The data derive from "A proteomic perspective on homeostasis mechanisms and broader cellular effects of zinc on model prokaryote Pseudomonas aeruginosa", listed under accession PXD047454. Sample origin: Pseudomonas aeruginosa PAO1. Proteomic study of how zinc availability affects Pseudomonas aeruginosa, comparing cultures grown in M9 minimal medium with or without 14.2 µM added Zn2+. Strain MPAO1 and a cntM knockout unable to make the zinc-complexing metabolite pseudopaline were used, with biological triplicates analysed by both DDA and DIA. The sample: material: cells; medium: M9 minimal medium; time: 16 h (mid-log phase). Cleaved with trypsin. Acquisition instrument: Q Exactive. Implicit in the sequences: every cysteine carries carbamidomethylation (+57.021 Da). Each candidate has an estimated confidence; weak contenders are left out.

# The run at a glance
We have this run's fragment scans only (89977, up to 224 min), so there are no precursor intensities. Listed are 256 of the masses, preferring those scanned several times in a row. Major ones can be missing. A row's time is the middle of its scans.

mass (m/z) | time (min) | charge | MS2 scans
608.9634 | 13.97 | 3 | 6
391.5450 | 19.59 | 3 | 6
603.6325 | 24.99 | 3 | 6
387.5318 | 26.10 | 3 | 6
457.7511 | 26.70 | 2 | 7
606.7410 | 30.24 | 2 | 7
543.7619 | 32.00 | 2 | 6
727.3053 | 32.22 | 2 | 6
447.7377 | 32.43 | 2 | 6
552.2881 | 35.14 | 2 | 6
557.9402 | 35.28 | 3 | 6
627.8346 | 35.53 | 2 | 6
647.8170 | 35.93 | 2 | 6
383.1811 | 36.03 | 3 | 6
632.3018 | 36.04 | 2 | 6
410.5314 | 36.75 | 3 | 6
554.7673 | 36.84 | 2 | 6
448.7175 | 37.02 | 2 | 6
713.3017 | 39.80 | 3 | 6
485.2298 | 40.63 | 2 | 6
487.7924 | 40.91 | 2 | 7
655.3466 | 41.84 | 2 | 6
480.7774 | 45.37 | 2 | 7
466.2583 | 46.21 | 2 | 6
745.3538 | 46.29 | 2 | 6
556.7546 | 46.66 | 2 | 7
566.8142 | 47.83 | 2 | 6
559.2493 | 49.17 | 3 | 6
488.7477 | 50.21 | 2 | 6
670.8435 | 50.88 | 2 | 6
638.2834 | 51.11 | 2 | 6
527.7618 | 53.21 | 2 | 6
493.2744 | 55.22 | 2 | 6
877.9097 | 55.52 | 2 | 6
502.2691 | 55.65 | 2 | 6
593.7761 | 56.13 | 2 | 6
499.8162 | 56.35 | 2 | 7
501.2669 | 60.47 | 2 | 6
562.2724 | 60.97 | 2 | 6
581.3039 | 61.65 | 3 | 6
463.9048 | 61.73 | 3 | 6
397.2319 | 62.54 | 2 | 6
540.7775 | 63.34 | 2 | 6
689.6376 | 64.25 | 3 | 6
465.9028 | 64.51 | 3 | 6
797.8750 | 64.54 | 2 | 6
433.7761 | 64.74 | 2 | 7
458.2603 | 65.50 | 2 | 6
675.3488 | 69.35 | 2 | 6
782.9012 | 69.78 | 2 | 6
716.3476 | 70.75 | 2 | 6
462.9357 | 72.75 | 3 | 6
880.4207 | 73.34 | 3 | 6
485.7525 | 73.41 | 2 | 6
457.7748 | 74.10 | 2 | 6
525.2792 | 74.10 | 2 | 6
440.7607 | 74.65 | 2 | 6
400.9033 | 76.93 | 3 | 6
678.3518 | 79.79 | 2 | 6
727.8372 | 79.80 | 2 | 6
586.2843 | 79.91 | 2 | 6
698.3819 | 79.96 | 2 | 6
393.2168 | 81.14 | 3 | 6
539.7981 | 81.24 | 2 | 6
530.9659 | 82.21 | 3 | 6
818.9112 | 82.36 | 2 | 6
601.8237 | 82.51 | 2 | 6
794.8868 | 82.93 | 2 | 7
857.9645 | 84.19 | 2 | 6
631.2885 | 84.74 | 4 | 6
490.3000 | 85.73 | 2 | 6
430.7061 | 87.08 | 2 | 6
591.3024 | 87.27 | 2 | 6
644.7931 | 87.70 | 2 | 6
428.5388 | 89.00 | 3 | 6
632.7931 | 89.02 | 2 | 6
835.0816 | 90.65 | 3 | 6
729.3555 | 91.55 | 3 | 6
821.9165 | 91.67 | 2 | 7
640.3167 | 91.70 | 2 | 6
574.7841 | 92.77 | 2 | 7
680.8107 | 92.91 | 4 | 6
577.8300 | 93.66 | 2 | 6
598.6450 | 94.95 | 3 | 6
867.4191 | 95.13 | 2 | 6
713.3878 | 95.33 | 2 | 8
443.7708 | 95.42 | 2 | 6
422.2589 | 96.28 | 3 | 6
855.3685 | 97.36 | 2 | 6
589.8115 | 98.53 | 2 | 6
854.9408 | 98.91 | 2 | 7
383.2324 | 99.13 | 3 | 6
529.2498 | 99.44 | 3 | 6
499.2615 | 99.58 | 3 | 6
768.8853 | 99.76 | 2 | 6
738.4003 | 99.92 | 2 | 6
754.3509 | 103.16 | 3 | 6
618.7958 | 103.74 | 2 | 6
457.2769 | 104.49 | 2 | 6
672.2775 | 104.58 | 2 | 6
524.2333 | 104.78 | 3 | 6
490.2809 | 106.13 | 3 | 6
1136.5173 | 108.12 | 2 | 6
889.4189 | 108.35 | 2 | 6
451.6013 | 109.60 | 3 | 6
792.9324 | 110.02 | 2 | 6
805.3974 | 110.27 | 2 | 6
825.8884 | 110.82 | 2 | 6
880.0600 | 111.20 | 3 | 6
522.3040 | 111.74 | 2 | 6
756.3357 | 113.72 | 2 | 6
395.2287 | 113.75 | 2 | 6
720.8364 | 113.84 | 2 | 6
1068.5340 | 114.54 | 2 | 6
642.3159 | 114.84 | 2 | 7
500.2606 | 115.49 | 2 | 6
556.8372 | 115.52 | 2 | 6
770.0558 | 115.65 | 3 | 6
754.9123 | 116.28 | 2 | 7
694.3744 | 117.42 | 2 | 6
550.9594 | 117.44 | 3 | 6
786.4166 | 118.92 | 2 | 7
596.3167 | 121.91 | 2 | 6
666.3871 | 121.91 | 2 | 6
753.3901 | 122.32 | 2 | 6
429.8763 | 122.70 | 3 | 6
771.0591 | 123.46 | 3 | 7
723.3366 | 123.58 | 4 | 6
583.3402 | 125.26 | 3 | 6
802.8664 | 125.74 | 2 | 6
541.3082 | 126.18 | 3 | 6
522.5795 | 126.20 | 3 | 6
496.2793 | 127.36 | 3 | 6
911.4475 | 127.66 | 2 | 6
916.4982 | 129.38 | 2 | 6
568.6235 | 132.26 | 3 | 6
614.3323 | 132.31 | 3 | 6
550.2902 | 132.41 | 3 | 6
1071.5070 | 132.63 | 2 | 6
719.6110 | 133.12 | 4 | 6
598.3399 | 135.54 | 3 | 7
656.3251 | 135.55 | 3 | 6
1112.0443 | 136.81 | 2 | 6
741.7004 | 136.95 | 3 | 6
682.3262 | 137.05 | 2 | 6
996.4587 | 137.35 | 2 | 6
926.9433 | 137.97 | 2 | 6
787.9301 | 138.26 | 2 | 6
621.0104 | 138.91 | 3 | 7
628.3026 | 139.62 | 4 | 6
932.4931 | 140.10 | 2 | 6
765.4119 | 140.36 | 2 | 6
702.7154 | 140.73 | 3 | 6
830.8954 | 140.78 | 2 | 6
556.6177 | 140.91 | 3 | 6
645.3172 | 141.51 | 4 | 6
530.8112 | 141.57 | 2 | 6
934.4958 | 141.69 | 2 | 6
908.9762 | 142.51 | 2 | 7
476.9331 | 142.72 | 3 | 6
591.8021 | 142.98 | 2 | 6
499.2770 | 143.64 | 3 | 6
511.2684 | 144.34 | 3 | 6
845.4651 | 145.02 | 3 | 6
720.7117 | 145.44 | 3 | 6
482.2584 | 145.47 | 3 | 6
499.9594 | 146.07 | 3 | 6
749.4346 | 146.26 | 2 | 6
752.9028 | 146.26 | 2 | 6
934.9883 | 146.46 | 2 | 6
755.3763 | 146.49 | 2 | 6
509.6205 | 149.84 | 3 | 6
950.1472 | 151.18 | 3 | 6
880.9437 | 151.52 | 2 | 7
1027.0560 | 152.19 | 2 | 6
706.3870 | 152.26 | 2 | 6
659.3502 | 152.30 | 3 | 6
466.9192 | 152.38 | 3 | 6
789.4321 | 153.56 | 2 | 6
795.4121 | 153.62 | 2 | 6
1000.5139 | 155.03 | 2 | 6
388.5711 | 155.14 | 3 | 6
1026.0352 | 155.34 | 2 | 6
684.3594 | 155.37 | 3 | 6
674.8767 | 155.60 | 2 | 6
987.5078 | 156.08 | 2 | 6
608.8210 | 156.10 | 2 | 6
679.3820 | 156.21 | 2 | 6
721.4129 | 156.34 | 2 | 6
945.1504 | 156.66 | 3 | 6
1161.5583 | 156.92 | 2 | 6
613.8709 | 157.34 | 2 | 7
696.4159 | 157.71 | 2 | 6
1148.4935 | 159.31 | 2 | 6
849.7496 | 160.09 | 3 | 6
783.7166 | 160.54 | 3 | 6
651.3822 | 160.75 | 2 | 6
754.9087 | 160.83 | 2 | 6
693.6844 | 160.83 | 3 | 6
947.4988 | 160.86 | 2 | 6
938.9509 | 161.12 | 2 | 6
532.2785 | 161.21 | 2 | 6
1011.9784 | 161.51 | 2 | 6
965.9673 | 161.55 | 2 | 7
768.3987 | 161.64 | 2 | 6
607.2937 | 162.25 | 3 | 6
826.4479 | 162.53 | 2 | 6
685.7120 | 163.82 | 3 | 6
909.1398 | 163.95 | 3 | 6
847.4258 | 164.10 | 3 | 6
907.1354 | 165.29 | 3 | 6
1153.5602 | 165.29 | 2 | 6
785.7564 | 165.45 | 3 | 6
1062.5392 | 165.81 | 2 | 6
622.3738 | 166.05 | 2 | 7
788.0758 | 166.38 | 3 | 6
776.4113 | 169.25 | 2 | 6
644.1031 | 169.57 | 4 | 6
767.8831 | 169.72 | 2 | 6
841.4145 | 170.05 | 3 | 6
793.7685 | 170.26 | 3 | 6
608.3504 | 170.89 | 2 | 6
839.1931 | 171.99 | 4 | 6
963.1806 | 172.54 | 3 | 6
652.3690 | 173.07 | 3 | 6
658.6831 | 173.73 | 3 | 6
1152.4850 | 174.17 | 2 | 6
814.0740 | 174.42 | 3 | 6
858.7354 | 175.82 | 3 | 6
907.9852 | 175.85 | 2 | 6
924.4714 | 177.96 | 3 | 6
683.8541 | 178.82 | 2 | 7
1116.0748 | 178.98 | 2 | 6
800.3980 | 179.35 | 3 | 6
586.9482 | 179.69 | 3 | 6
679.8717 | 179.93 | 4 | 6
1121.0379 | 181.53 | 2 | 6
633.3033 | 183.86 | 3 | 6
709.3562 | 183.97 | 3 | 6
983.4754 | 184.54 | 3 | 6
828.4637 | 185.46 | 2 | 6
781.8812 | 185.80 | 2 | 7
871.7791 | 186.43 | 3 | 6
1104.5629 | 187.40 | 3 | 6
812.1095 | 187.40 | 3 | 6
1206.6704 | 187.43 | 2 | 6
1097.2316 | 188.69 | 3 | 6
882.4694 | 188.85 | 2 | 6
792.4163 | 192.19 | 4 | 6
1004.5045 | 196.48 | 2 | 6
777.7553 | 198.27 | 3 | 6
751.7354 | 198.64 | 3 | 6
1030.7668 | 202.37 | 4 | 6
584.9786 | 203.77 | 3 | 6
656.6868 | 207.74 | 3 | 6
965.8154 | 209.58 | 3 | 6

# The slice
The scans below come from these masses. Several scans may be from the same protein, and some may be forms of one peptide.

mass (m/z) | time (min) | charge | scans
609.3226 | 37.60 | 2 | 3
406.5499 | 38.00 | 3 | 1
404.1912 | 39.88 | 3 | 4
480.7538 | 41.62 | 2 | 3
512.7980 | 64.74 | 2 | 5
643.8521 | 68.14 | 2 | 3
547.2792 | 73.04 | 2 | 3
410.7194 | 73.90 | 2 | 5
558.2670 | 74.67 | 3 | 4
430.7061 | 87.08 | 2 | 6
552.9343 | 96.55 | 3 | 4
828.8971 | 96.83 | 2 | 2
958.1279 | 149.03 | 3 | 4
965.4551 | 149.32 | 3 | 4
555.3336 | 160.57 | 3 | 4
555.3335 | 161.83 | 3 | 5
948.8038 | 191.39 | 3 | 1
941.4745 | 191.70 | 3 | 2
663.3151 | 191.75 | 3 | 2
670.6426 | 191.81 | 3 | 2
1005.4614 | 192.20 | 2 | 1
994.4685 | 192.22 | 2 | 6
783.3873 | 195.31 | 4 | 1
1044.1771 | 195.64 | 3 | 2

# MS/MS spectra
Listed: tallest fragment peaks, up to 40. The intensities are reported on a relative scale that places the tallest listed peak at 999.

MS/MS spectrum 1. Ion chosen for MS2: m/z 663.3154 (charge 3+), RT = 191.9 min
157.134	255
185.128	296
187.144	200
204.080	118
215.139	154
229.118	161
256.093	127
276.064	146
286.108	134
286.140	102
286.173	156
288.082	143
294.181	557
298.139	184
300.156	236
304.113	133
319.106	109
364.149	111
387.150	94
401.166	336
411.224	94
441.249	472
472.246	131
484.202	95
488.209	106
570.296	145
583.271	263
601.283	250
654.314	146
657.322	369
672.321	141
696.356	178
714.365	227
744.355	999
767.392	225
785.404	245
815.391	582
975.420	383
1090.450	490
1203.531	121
Call: LGDDVTLALDCASSEFFK (0.99)
Peaks accounted for: int(LA-CO) 157.134, int(LA) 185.128, int(TL-CO) 187.144, int(TL) 215.139, int(LD) 229.118, int(DC) 276.064, b3 286.140, int(TLA) 286.173, int(GDD) 288.082, y2 294.181, int(ALD) 300.156, int(SSE) 304.113, int(CAS) 319.106, int(SEF) 364.149, int(GDDV) 387.150, b4 401.166, y3 441.249, y4 570.296, b6-H2O 583.271, b6 601.283, y5 657.322, b7-H2O 696.356, b7 714.365, y6 744.355, b8-H2O 767.392, b8 785.404, y7 815.391, y8 975.420, y9 1090.450, y10 1203.531

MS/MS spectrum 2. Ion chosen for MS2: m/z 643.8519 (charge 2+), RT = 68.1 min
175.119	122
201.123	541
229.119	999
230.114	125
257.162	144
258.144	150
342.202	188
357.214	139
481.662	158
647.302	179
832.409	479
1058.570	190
Call: DLLLGKDAADQK (0.90)
Peaks accounted for: a2 201.123, b2 229.119, y2-H2O 257.162, y2-NH3 258.144, b3 342.202, y6 647.302, y8 832.409, y10 1058.570

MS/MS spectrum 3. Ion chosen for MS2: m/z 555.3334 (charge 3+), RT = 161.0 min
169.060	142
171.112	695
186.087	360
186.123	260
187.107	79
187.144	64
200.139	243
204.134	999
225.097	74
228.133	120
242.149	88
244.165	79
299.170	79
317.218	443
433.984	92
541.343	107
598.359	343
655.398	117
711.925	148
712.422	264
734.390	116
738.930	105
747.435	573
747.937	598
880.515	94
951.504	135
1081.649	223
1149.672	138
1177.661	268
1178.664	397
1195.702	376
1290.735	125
Call: AVANINGPIRDLLLGK (0.90)
Peaks accounted for: b2 171.112, int(AN) 186.087, y2-H2O 186.123, y2-NH3 187.107, int(NI-CO) 200.139, y2 204.134, int(NI) 228.133, b3 242.149, int(ANI) 299.170, y3 317.218, y10 2+ 541.343, y11 2+ 598.359, y13 2+ 711.925, y14-NH3 2+ 738.930, y14 2+ 747.435, y14 2+ M+1 747.937, y11 1195.702

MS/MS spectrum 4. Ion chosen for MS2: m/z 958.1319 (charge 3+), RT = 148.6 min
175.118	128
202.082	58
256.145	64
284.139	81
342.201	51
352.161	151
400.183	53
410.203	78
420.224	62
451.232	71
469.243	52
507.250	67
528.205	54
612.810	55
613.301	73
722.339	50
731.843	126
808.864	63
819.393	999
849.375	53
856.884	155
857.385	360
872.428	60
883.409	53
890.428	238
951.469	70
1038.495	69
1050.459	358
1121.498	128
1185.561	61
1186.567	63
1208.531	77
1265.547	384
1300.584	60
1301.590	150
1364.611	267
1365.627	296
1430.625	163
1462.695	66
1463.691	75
Call: GNPTVEADVILDNGIVGSACAPSGASTGSR (0.90)
Peaks accounted for: y1 175.118, int(ILD) 342.201, b4-H2O 352.161, int(LDNG) 400.183, y9 2+ 410.203, y4 420.224, b5-H2O 451.232, b5 469.243, y5 507.250, y8 722.339, y9 819.393, y10-H2O 872.428, b9 883.409, y10 890.428, y11 1050.459, y12 1121.498, y13 1208.531, y14 1265.547, y15 1364.611

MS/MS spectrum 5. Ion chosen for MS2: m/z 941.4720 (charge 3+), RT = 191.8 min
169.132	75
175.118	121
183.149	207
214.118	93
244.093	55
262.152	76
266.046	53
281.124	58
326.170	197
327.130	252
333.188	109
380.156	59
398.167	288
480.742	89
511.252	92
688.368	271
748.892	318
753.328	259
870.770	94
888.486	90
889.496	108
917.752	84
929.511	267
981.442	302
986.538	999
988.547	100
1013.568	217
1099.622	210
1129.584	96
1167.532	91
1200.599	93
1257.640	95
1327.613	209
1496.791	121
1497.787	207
Call: GFTPLCPDELPVPGGDAIGGALNQLASR (0.90)
Peaks accounted for: y1 175.118, int(GDA) 244.093, y2 262.152, int(PGGD) 327.130, y3 333.188, int(PGGDA) 398.167, int(PGGDAI) 511.252, y6 688.368, y16 2+ 748.892, y9 929.511, y10 986.538, y11 1099.622, y16 1496.791, y16 M+1 1497.787

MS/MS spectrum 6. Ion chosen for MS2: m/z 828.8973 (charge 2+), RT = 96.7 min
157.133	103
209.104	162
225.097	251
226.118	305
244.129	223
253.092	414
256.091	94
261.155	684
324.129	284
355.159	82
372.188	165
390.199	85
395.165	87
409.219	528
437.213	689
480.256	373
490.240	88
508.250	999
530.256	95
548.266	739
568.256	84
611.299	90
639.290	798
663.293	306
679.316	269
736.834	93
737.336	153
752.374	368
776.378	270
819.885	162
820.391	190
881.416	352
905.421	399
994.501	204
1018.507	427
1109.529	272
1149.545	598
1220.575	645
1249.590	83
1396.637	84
Call: ALDHAMIELDGTENK (0.99)
Peaks accounted for: a2 157.133, int(HA) 209.104, int(DH-CO) 225.097, y2-NH3 244.129, int(DH) 253.092, y2 261.155, int(DHA) 324.129, y3-H2O 372.188, y3 390.199, a4 409.219, b4 437.213, a5 480.256, b5-H2O 490.240, b5 508.250, y5-H2O 530.256, y5 548.266, a6 611.299, b6 639.290, y6 663.293, y12 2+ 679.316, y13 2+ 736.834, y13 2+ M+1 737.336, b7 752.374, y7 776.378, prec-H2O 2+ 819.885, prec-NH3 2+ 820.391, b8 881.416, y8 905.421, b9 994.501, y9 1018.507, b10 1109.529, y10 1149.545, y11 1220.575, b12-H2O 1249.590, b13 1396.637

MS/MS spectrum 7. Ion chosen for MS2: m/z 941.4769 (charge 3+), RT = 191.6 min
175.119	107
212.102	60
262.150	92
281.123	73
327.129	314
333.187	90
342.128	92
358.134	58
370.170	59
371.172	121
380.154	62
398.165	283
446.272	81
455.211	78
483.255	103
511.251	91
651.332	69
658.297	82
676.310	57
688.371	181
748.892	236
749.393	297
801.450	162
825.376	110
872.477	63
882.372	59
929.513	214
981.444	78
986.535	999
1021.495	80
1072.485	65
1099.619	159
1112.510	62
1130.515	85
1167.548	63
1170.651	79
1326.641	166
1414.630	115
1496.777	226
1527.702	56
Same precursor as scan 5 and at about the same time. The peaks in common include that scan's y2, y3, y6, y9, y10, y11, y16 and y16 2+.
Call: GFTPLCPDELPVPGGDAIGGALNQLASR (0.90)
Peaks accounted for: y1 175.119, int(PGG) 212.102, y2 262.150, int(PGGD) 327.129, y3 333.187, int(PDE) 342.128, int(PLC) 371.172, int(PGGDA) 398.165, y4 446.272, int(PDEL) 455.211, int(PGGDAI) 511.251, int(PDELPV) 651.332, b6-H2O 658.297, b6 676.310, y6 688.371, y16 2+ 748.892, y16 2+ M+1 749.393, y7 801.450, y9 929.513, y10 986.535, y11 1099.619, b10-H2O 1112.510, b10 1130.515, y12 1170.651, b12 1326.641, y16 1496.777

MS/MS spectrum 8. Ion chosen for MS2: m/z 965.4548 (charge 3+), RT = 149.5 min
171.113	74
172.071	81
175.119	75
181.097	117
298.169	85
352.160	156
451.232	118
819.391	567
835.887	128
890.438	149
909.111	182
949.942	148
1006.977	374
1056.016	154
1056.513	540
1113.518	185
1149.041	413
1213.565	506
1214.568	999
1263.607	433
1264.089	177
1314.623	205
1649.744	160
Call: GNPTVEADVILDNGIVGSACAPSGASTGSR, carrying a sodium ion in place of a proton (+21.982 Da) at an undetermined site (0.40); anything else (0.60)
Peaks accounted for: int(GI) 171.113, b2 172.071, y1 175.119, b4-H2O 352.160, b5-H2O 451.232, y9 819.391, y10 890.438, y20 2+ 949.942, y22 2+ 1056.016, y23 2+ 1113.518, y24 2+ 1149.041, y25 2+ 1213.565

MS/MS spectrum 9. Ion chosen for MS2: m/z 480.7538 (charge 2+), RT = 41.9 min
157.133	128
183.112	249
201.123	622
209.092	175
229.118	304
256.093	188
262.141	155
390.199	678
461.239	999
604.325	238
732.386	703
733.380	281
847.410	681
Call: LDSALAGADK (0.99)
Peaks accounted for: a2 201.123, b2 229.118, y2 262.141, y4 390.199, y5 461.239, y8 732.386, y9 847.410

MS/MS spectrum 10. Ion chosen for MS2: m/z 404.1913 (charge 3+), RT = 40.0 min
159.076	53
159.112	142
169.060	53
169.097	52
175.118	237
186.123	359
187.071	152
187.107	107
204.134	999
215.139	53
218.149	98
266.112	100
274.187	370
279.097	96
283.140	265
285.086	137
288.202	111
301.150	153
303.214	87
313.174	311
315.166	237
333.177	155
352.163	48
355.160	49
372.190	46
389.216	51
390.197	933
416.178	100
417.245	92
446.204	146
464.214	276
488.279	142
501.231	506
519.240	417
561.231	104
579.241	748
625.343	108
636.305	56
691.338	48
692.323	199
Call: DGKYDLEGEGK (0.99)
Peaks accounted for: int(EG-CO) 159.076, int(EG-H2O) 169.060, y2-H2O 186.123, int(EG) 187.071, y2-NH3 187.107, y2 204.134, int(YD) 279.097, b3-H2O 283.140, b3 301.150, y3-H2O 315.166, y3 333.177, y4-H2O 372.190, y4 390.197, b4-H2O 446.204, b4 464.214, y5-H2O 501.231, y5 519.240, b5-H2O 561.231, b5 579.241, b6 692.323

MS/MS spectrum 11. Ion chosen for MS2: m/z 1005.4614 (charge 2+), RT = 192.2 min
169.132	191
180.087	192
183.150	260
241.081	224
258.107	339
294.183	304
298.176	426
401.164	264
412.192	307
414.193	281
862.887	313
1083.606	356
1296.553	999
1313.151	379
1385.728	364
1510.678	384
Call: LGDDVTLALDCASSEFFK and a sodium ion in place of a proton (+21.982 Da), position not fixed by the fragments (0.40); anything else (0.60)
Peaks accounted for: y2 294.183, b4 401.164, y15 2+ 862.887, y11 1296.553, y13 1510.678

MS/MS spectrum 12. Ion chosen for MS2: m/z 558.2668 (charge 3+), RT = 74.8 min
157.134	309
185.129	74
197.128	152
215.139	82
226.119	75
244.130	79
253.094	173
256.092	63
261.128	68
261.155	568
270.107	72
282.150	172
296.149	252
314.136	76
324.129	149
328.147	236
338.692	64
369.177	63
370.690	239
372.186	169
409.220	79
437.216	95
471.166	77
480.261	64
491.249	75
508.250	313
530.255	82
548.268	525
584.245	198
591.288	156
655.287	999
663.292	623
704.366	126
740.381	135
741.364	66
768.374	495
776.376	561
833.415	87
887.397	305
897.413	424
Relative to scan 6, the neutral mass is about 16.00 Da heavier. Recurring here: that scan's b4, b5, y2, y5, y6 and y7. Moved by the same mass: that scan's b6 to 655.287, b7 to 768.374, b8 to 897.413.
Call: ALDHAM[+15.9949]IELDGTENK (0.99)
Peaks accounted for: a2 157.134, b2 185.129, y2-NH3 244.130, int(DH) 253.094, int(M[+15.9949]I) 261.128, y2 261.155, b3-H2O 282.150, int(DHA) 324.129, b6 2+ 328.147, y3-H2O 372.186, a4 409.220, b4 437.216, int(DHAM[+15.9949]) 471.166, y4 491.249, b5 508.250, y5-H2O 530.255, y5 548.268, b6-CH4SO 591.288, b6 655.287, y6 663.292, a7 740.381, b7 768.374, y7 776.376, b8-CH4SO 833.415, y8-H2O 887.397, b8 897.413

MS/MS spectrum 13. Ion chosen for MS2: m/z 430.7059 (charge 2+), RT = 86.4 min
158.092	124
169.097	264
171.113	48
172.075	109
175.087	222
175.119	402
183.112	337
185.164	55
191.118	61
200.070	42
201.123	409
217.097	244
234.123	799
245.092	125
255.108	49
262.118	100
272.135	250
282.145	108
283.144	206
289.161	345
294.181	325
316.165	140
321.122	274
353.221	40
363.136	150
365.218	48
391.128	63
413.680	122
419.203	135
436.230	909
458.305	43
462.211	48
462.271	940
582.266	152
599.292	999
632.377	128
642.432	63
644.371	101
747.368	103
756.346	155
Call: unknown

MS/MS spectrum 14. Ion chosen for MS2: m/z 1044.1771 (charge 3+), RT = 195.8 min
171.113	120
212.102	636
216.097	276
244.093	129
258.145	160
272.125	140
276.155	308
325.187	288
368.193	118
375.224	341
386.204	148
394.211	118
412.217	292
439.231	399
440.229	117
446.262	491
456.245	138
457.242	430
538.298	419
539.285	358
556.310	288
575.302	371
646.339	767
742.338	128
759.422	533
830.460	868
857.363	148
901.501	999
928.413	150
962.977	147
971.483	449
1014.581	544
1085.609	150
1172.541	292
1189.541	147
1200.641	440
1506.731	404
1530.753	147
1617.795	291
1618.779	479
Call: GLNTAVGDEGGFAPNLSSNEDALAAIAEAVEK (0.99)
Peaks accounted for: b2 171.113, int(PN) 212.102, int(NT) 216.097, int(NE) 244.093, y2-H2O 258.145, int(VGD) 272.125, y2 276.155, int(PNL) 325.187, b4-H2O 368.193, y3 375.224, b4 386.204, int(PNLS) 412.217, b5-H2O 439.231, y4 446.262, b5 457.242, b6-H2O 538.298, b6-NH3 539.285, b6 556.310, y5 575.302, y6 646.339, y7 759.422, y8 830.460, y9 901.501, y19-NH3 2+ 962.977, y19 2+ 971.483, y10 1014.581, y11 1085.609, b13-NH3 1172.541, b13 1189.541, y12 1200.641, y15 1530.753, y16 1617.795

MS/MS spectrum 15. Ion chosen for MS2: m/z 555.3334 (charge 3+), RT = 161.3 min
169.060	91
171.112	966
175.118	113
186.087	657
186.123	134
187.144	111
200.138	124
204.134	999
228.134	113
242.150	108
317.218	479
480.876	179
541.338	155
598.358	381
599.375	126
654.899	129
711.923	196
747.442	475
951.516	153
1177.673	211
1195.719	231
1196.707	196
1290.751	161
The same precursor as scan 3 and at about the same time. Recurring here: scan 3's b3, y2, y3, y10 2+, y11, y11 2+, y13 2+ and y14 2+.
Call: AVANINGPIRDLLLGK (0.90)
Peaks accounted for: b2 171.112, int(AN) 186.087, y2-H2O 186.123, int(NI-CO) 200.138, y2 204.134, int(NI) 228.134, b3 242.150, y3 317.218, y10 2+ 541.338, y11 2+ 598.358, y12 2+ 654.899, y13 2+ 711.923, y14 2+ 747.442, y11 1195.719

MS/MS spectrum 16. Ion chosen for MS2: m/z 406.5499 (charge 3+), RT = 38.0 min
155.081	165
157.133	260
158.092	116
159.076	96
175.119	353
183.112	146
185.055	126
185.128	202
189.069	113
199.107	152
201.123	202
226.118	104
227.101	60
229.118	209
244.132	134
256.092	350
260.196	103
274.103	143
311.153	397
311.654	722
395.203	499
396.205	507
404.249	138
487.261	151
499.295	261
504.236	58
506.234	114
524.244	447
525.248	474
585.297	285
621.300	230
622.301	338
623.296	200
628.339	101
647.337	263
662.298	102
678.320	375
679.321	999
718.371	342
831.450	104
Compared with scan 9, this peptide measures about 257.13 Da heavier. Recurring here: that scan's b2. Shifted by that mass: scan 9's y4 to 647.337 (y6 here), y5 to 718.371 (y7 here).
Call: LDSALAGADKEK (0.90)
Peaks accounted for: a2 201.123, b2 229.118, y3 404.249, y6 647.337, y7 718.371, y8 831.450
Probable second peptide in the scan: MGPEGYR [z=2] - y1 175.119, b2 189.069, y3 395.203, y4 524.244, y5 621.300, y6 678.320

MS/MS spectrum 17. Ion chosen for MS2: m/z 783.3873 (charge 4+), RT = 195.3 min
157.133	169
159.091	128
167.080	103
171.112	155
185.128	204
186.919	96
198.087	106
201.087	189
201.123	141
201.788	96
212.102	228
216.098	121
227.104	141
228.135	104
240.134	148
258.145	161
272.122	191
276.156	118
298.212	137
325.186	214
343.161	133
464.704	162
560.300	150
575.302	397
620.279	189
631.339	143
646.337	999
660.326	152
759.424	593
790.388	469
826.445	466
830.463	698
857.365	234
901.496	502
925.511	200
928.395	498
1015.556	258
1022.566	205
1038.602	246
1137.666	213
Same neutral mass as scan 14, in a different charge state and at about the same time. Recurring here: scan 14's b2, y2, y5, y6, y7, y8 and y9.
Call: GLNTAVGDEGGFAPNLSSNEDALAAIAEAVEK (0.60); anything else (0.40)
Peaks accounted for: b2 171.112, int(AVG) 228.135, y2-H2O 258.145, int(VGD) 272.122, y2 276.156, int(PNL) 325.186, int(AVGD) 343.161, y5 575.302, y6 646.337, y7 759.424, y8 830.463, y9 901.496

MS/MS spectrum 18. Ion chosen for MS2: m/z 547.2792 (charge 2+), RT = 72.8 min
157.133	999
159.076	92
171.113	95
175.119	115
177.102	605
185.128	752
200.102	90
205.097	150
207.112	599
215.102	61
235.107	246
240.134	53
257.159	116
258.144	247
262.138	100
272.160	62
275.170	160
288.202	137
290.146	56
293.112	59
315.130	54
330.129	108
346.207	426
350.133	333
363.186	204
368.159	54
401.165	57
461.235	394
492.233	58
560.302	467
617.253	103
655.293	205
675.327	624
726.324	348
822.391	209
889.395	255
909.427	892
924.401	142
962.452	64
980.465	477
Call: IASFDVDAQK (0.99)
Peaks accounted for: a2 157.133, int(AS) 159.076, b2 185.128, int(AQ) 200.102, int(SF-CO) 207.112, int(DV) 215.102, int(SF) 235.107, y2-H2O 257.159, y2-NH3 258.144, b3 272.160, y2 275.170, int(DAQ) 315.130, int(DVD) 330.129, y3 346.207, int(SFD) 350.133, int(DVDA) 401.165, y4 461.235, y5 560.302, y6 675.327, y7 822.391, y8 909.427, y9-H2O 962.452, y9 980.465

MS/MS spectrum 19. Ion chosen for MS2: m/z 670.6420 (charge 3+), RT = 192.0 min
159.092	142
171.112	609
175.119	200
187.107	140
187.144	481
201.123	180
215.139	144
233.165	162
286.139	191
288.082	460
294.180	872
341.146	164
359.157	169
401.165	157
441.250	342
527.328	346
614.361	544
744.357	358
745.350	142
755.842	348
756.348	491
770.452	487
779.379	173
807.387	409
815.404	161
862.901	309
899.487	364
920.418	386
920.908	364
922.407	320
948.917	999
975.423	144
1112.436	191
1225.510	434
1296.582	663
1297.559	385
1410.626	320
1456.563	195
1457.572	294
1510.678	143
Compared with scan 1, the neutral mass is about 21.98 Da heavier. The peaks in common include that scan's b3, b4, y2, y3, y6, y7 and y8. Moved by the same mass: scan 1's y9 to 1112.436, y10 to 1225.510.
Call: LGDDVTLALDCASSEFFK and a sodium ion in place of a proton (+21.982 Da), position not fixed by the fragments (0.90)
Peaks accounted for: b2 171.112, int(TL-CO) 187.144, int(VT) 201.123, int(TL) 215.139, b3 286.139, int(GDD) 288.082, y2 294.180, b4 401.165, y3 441.250, y6 744.357, y13 2+ 755.842, y13 2+ M+1 756.348, y7 815.404, y15 2+ 862.901, y16 2+ 920.418, y17 2+ 948.917, y8 975.423, y9 1112.436, y10 1225.510, y13 1510.678

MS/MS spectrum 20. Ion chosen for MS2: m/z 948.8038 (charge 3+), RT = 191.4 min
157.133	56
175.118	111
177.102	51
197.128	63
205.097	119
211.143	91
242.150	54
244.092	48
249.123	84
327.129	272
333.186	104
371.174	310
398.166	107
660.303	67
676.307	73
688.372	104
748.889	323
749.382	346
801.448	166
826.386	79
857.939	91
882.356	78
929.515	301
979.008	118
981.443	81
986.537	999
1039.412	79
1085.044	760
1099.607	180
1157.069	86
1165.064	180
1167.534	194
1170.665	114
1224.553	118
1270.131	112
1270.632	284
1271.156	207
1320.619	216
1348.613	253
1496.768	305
Compared with scan 7, this peptide measures about 21.98 Da heavier. The peaks in common include that scan's y6, y7, y9, y10, y11, y12, y16 and y16 2+. Shifted by that mass: scan 7's b12 to 1348.613.
Call: GFTPLCPDELPVPGGDAIGGALNQLASR, carrying a sodium ion in place of a proton (+21.982 Da) at an undetermined site (0.90)
Peaks accounted for: y1 175.118, a2 177.102, int(PV) 197.128, b2 205.097, int(PL) 211.143, int(QL) 242.150, int(GDA) 244.092, int(FT) 249.123, int(PGGD) 327.129, y3 333.186, int(PLC) 371.174, int(PGGDA) 398.166, b6 676.307, y6 688.372, y16 2+ 748.889, y7 801.448, y9 929.515, y20 2+ 979.008, y10 986.537, b9 1039.412, y22 2+ 1085.044, y11 1099.607, y23 2+ 1165.064, y12 1170.665, y25 2+ 1270.131, y25 2+ M+1 1270.632, a12 1320.619, b12 1348.613, y16 1496.768

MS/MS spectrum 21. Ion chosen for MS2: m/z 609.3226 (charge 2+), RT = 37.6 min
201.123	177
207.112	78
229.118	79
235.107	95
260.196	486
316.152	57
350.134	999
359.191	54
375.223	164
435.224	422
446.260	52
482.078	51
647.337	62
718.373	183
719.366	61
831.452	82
The same neutral mass as scan 16, at another charge and at about the same time. Shared peaks include scan 16's b2, y6, y7 and y8.
Call: LDSALAGADKEK (0.90)
Peaks accounted for: a2 201.123, b2 229.118, b3 316.152, y6 647.337, y7 718.373, y8 831.452

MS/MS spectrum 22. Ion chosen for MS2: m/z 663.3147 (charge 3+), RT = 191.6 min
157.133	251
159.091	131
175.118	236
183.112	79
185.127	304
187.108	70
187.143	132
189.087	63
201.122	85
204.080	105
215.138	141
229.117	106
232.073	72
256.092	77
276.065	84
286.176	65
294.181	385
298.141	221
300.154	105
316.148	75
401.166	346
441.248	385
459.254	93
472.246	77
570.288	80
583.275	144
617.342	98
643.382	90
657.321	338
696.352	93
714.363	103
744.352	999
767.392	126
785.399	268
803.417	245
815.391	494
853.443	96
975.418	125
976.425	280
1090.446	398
The same precursor as scan 1 and at about the same time. Recurring here: that scan's y2, y3, y4, y5, y6, y7, y8 and y9.
Call: LGDDVTLALDCASSEFFK (0.99)
Peaks accounted for: int(LA-CO) 157.133, int(VT-H2O) 183.112, int(LA) 185.127, int(TL-CO) 187.143, int(VT) 201.122, int(CA-CO) 204.080, int(TL) 215.138, int(LD) 229.117, int(CA) 232.073, int(DC) 276.065, int(TLA) 286.176, y2 294.181, int(ALD) 300.154, int(DVT) 316.148, b4 401.166, y3 441.248, y4 570.288, b6-H2O 583.275, y5 657.321, b7-H2O 696.352, b7 714.363, y6 744.352, b8-H2O 767.392, b8 785.399, y7 815.391, y8 975.418, y9 1090.446

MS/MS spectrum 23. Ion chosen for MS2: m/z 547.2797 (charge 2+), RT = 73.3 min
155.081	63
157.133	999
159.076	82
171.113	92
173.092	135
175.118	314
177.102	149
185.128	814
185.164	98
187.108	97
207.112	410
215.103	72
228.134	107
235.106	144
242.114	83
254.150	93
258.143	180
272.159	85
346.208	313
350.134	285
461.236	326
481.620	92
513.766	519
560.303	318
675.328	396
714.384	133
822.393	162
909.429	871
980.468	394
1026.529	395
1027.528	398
The same precursor as scan 18. Recurring here: scan 18's b3, y3, y4, y5, y6, y7, y8 and y9.
Call: IASFDVDAQK (0.99)
Peaks accounted for: a2 157.133, int(AS) 159.076, b2 185.128, int(DV-CO) 187.108, int(SF-CO) 207.112, int(DV) 215.103, int(SF) 235.106, b3-H2O 254.150, y2-NH3 258.143, b3 272.159, y3 346.208, int(SFD) 350.134, y4 461.236, y5 560.303, y6 675.328, y7 822.393, y8 909.429, y9 980.468

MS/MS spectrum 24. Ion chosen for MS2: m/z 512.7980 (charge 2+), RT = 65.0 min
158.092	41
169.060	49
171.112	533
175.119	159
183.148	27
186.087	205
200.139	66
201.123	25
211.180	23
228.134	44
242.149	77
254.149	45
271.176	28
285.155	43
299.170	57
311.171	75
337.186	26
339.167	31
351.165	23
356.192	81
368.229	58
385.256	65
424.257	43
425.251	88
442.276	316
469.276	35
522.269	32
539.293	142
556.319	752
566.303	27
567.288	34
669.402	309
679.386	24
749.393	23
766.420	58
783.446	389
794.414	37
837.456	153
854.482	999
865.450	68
Against scan 3, this peptide measures about 639.40 Da lighter. Recurring here: that scan's b2 and b3. Shifted by that mass: scan 3's y11 to 556.319 (y5 here).
Call: AVANINGPIR (0.99)
Peaks accounted for: y1-NH3 158.092, b2 171.112, y1 175.119, int(AN) 186.087, int(NI-CO) 200.139, int(NI) 228.134, b3 242.149, y2-NH3 271.176, int(VAN) 285.155, int(ANI) 299.170, b4-NH3 339.167, b4 356.192, y3-NH3 368.229, y3 385.256, y4-NH3 425.251, y4 442.276, b5 469.276, y5-NH3 539.293, y5 556.319, y6 669.402, y7-NH3 766.420, y7 783.446, y8-NH3 837.456, y8 854.482

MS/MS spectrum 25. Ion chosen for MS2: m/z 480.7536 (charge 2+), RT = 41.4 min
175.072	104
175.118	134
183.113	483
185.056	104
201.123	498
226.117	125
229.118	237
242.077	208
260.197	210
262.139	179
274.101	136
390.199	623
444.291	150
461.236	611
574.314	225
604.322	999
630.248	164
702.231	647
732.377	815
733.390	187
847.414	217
The same precursor as scan 9. Shared peaks include that scan's b2, y2, y4, y5, y8 and y9.
Call: LDSALAGADK (0.99)
Peaks accounted for: a2 201.123, b2 229.118, y2 262.139, int(DSA) 274.101, y4 390.199, y5 461.236, y6 574.314, y8 732.377, y9 847.414

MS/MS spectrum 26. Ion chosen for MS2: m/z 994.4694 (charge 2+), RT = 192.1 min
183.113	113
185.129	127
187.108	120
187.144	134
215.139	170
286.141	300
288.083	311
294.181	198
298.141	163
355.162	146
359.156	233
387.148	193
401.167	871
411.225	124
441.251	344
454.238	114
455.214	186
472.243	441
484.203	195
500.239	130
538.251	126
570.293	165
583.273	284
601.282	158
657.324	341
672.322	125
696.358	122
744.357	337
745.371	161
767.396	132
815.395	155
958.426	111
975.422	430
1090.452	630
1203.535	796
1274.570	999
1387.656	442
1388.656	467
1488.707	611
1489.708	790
Same neutral mass as scan 1, in a different charge state and at about the same time. Recurring here: that scan's y3, y4, y5, y6, y7, y8, y9 and y10.
Call: LGDDVTLALDCASSEFFK (0.99)
Peaks accounted for: int(LA) 185.129, int(TL-CO) 187.144, int(TL) 215.139, b3 286.141, int(GDD) 288.083, y2 294.181, int(GDDV) 387.148, b4 401.167, y3 441.251, a5 472.243, b5 500.239, y4 570.293, b6-H2O 583.273, b6 601.282, y5 657.324, b7-H2O 696.358, y6 744.357, b8-H2O 767.396, y7 815.395, y8 975.422, y9 1090.452, y10 1203.535, y11 1274.570, y12 1387.656, y12 M+1 1388.656, y13 1488.707, y13 M+1 1489.708

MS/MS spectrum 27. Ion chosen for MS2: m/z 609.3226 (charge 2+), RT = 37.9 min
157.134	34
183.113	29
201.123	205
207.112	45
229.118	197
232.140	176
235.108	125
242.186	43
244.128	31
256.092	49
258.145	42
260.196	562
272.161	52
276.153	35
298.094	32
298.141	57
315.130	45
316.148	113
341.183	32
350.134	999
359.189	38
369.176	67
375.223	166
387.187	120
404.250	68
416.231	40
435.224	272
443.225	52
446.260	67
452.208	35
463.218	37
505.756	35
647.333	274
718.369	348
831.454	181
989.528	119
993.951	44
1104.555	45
The same precursor as scan 21 and at about the same time. Shared peaks include scan 21's b2, b3, y6, y7 and y8.
Call: LDSALAGADKEK (0.99)
Peaks accounted for: a2 201.123, b2 229.118, y2-H2O 258.145, int(SAL) 272.161, y2 276.153, b3-H2O 298.141, int(AGAD) 315.130, b3 316.148, a4 359.189, b4-H2O 369.176, b4 387.187, y3 404.250, y8 2+ 416.231, y6 647.333, y7 718.369, y8 831.454, y10 989.528, y11 1104.555

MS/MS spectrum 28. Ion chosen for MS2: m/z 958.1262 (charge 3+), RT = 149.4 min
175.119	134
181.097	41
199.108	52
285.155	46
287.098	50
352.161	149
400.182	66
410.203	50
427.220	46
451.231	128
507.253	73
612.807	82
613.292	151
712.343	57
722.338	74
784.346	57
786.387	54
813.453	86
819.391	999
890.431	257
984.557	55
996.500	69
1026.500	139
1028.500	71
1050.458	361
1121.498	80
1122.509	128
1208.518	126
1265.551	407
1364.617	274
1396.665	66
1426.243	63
The same precursor as scan 4. The peaks in common include that scan's y9, y9 2+, y10, y11, y12, y13, y14 and y15.
Call: GNPTVEADVILDNGIVGSACAPSGASTGSR (0.90)
Peaks accounted for: y1 175.119, int(PT-H2O) 181.097, int(PT) 199.108, int(NGI) 285.155, int(DNG) 287.098, b4-H2O 352.161, int(LDNG) 400.182, y9 2+ 410.203, int(PTVE) 427.220, b5-H2O 451.231, y5 507.253, y8 722.338, b8 784.346, y9 819.391, y10 890.431, b10 996.500, y11 1050.458, y12 1121.498, y13 1208.518, y14 1265.551, y15 1364.617

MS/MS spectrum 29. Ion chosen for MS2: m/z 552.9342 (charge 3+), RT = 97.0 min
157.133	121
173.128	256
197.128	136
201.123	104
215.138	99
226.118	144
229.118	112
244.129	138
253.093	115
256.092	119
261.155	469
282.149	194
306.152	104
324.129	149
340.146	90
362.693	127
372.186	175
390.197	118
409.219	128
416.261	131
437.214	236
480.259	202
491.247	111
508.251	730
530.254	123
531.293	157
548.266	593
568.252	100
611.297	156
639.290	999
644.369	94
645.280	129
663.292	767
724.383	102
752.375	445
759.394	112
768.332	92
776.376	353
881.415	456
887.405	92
Same neutral mass as scan 6, at another charge and at about the same time. Shared peaks include scan 6's b6, b7, b8, y2, y3, y5, y6 and y7.
Call: ALDHAMIELDGTENK (0.99)
Peaks accounted for: a2 157.133, int(LD-CO) 201.123, int(LD) 229.118, y2-NH3 244.129, int(DH) 253.093, y2 261.155, int(DHA) 324.129, y3-H2O 372.186, y3 390.197, a4 409.219, b4 437.214, a5 480.259, y4 491.247, b5 508.251, y5-H2O 530.254, y5 548.266, a6 611.297, b6 639.290, y6-H2O 645.280, y6 663.292, a7 724.383, b7 752.375, y7 776.376, b8 881.415, y8-H2O 887.405

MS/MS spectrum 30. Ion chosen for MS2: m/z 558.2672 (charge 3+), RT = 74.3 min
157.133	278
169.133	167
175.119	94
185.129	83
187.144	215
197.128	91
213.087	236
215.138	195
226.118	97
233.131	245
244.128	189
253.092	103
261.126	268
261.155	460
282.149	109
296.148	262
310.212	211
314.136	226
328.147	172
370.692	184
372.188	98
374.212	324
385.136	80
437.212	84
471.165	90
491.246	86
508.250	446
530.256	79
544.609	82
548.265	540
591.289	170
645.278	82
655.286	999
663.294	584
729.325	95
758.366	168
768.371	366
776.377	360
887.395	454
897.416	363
The same precursor as scan 12. Recurring here: that scan's b6 2+, b7, b8, y2, y4, y5, y6 and y7.
Call: ALDHAM[+15.9949]IELDGTENK (0.99)
Peaks accounted for: a2 157.133, b2 185.129, int(M[+15.9949]I-CO) 233.131, y2-NH3 244.128, int(DH) 253.092, int(M[+15.9949]I) 261.126, y2 261.155, b6 2+ 328.147, y3-H2O 372.188, b4 437.212, int(DHAM[+15.9949]) 471.165, y4 491.246, b5 508.250, y5-H2O 530.256, y5 548.265, b6-CH4SO 591.289, y6-H2O 645.278, b6 655.286, y6 663.294, y7-H2O 758.366, b7 768.371, y7 776.377, b8 897.416

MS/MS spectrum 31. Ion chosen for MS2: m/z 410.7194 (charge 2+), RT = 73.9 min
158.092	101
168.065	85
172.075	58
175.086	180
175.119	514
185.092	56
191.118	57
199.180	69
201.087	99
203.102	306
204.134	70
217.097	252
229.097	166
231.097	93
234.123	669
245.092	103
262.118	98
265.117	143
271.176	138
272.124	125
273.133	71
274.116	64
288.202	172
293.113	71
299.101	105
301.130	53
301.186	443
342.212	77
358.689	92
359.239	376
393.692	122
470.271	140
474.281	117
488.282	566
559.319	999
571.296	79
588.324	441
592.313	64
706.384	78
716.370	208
Call: NFAEALR (0.99)
Peaks accounted for: y1-NH3 158.092, y1 175.119, int(AE) 201.087, a2 234.123, b2-NH3 245.092, b2 262.118, y2-NH3 271.176, int(AEA) 272.124, y2 288.202, y3-NH3 342.212, y3 359.239, y4-H2O 470.271, y4 488.282, y5 559.319, y6 706.384

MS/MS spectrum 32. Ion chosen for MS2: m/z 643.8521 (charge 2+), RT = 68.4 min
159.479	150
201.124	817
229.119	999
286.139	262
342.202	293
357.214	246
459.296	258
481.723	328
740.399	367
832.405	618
The same precursor as scan 2 and at about the same time. Recurring here: that scan's b2, b3 and y8.
Call: DLLLGKDAADQK (0.90)
Peaks accounted for: a2 201.124, b2 229.119, b3 342.202, y8 832.405

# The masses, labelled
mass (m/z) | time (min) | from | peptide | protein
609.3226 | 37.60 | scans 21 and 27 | LDSALAGADKEK | nicotinamidase (Q9HUP5)
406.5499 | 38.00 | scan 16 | LDSALAGADKEK | nicotinamidase (Q9HUP5)
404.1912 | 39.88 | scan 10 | DGKYDLEGEGK | eno
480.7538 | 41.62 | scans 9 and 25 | LDSALAGADK | nicotinamidase (Q9HUP5)
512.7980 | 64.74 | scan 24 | AVANINGPIR | eno
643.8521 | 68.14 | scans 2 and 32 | DLLLGKDAADQK | eno
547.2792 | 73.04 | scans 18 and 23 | IASFDVDAQK | nicotinamidase (Q9HUP5)
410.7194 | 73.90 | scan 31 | NFAEALR | eno
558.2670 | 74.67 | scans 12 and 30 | ALDHAM[+15.9949]IELDGTENK | eno
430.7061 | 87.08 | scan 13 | unassigned | -
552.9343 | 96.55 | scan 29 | ALDHAMIELDGTENK | eno
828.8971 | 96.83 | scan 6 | ALDHAMIELDGTENK | eno
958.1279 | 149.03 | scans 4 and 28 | GNPTVEADVILDNGIVGSACAPSGASTGSR | eno
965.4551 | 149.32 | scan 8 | GNPTVEADVILDNGIVGSACAPSGASTGSR and a sodium ion in place of a proton (+21.982 Da), position not fixed by the fragments (only a guess) | eno, if the peptide is right
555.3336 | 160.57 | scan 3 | AVANINGPIRDLLLGK | eno
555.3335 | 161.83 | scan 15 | AVANINGPIRDLLLGK | eno
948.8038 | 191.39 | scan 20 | GFTPLCPDELPVPGGDAIGGALNQLASR with a sodium ion in place of a proton (+21.982 Da); the site is not settled | nicotinamidase (Q9HUP5)
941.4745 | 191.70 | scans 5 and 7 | GFTPLCPDELPVPGGDAIGGALNQLASR | nicotinamidase (Q9HUP5)
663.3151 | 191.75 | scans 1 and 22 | LGDDVTLALDCASSEFFK | eno
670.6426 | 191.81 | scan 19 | LGDDVTLALDCASSEFFK plus a sodium ion in place of a proton (+21.982 Da), site not determined | eno
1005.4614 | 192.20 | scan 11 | LGDDVTLALDCASSEFFK and a sodium ion in place of a proton (+21.982 Da), position not fixed by the fragments (only a guess) | eno, if the peptide is right
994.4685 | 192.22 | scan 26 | LGDDVTLALDCASSEFFK | eno
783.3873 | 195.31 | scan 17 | GLNTAVGDEGGFAPNLSSNEDALAAIAEAVEK (uncertain) | eno, if the peptide is right
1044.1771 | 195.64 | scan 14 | GLNTAVGDEGGFAPNLSSNEDALAAIAEAVEK | eno

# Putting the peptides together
- Scans 1, 2, 3, 4, 6, 10, 12, 14, 15, 19, 22, 24, 26, 28, 29, 30, 31 and 32: 9 peptides of Enolase (eno, Q9HXZ5). These scans cover residues 17-46, 67-103, 178-184, 201-232 and 237-265 of its 429 residues. Scans 8, 11 and 17 may belong here too.
- Scans 5, 7, 9, 16, 18, 20, 21, 23, 25 and 27: 4 peptides of nicotinamidase (PA4918, Q9HUP5). These scans cover residues 7-44 and 208-219 of its 219 residues.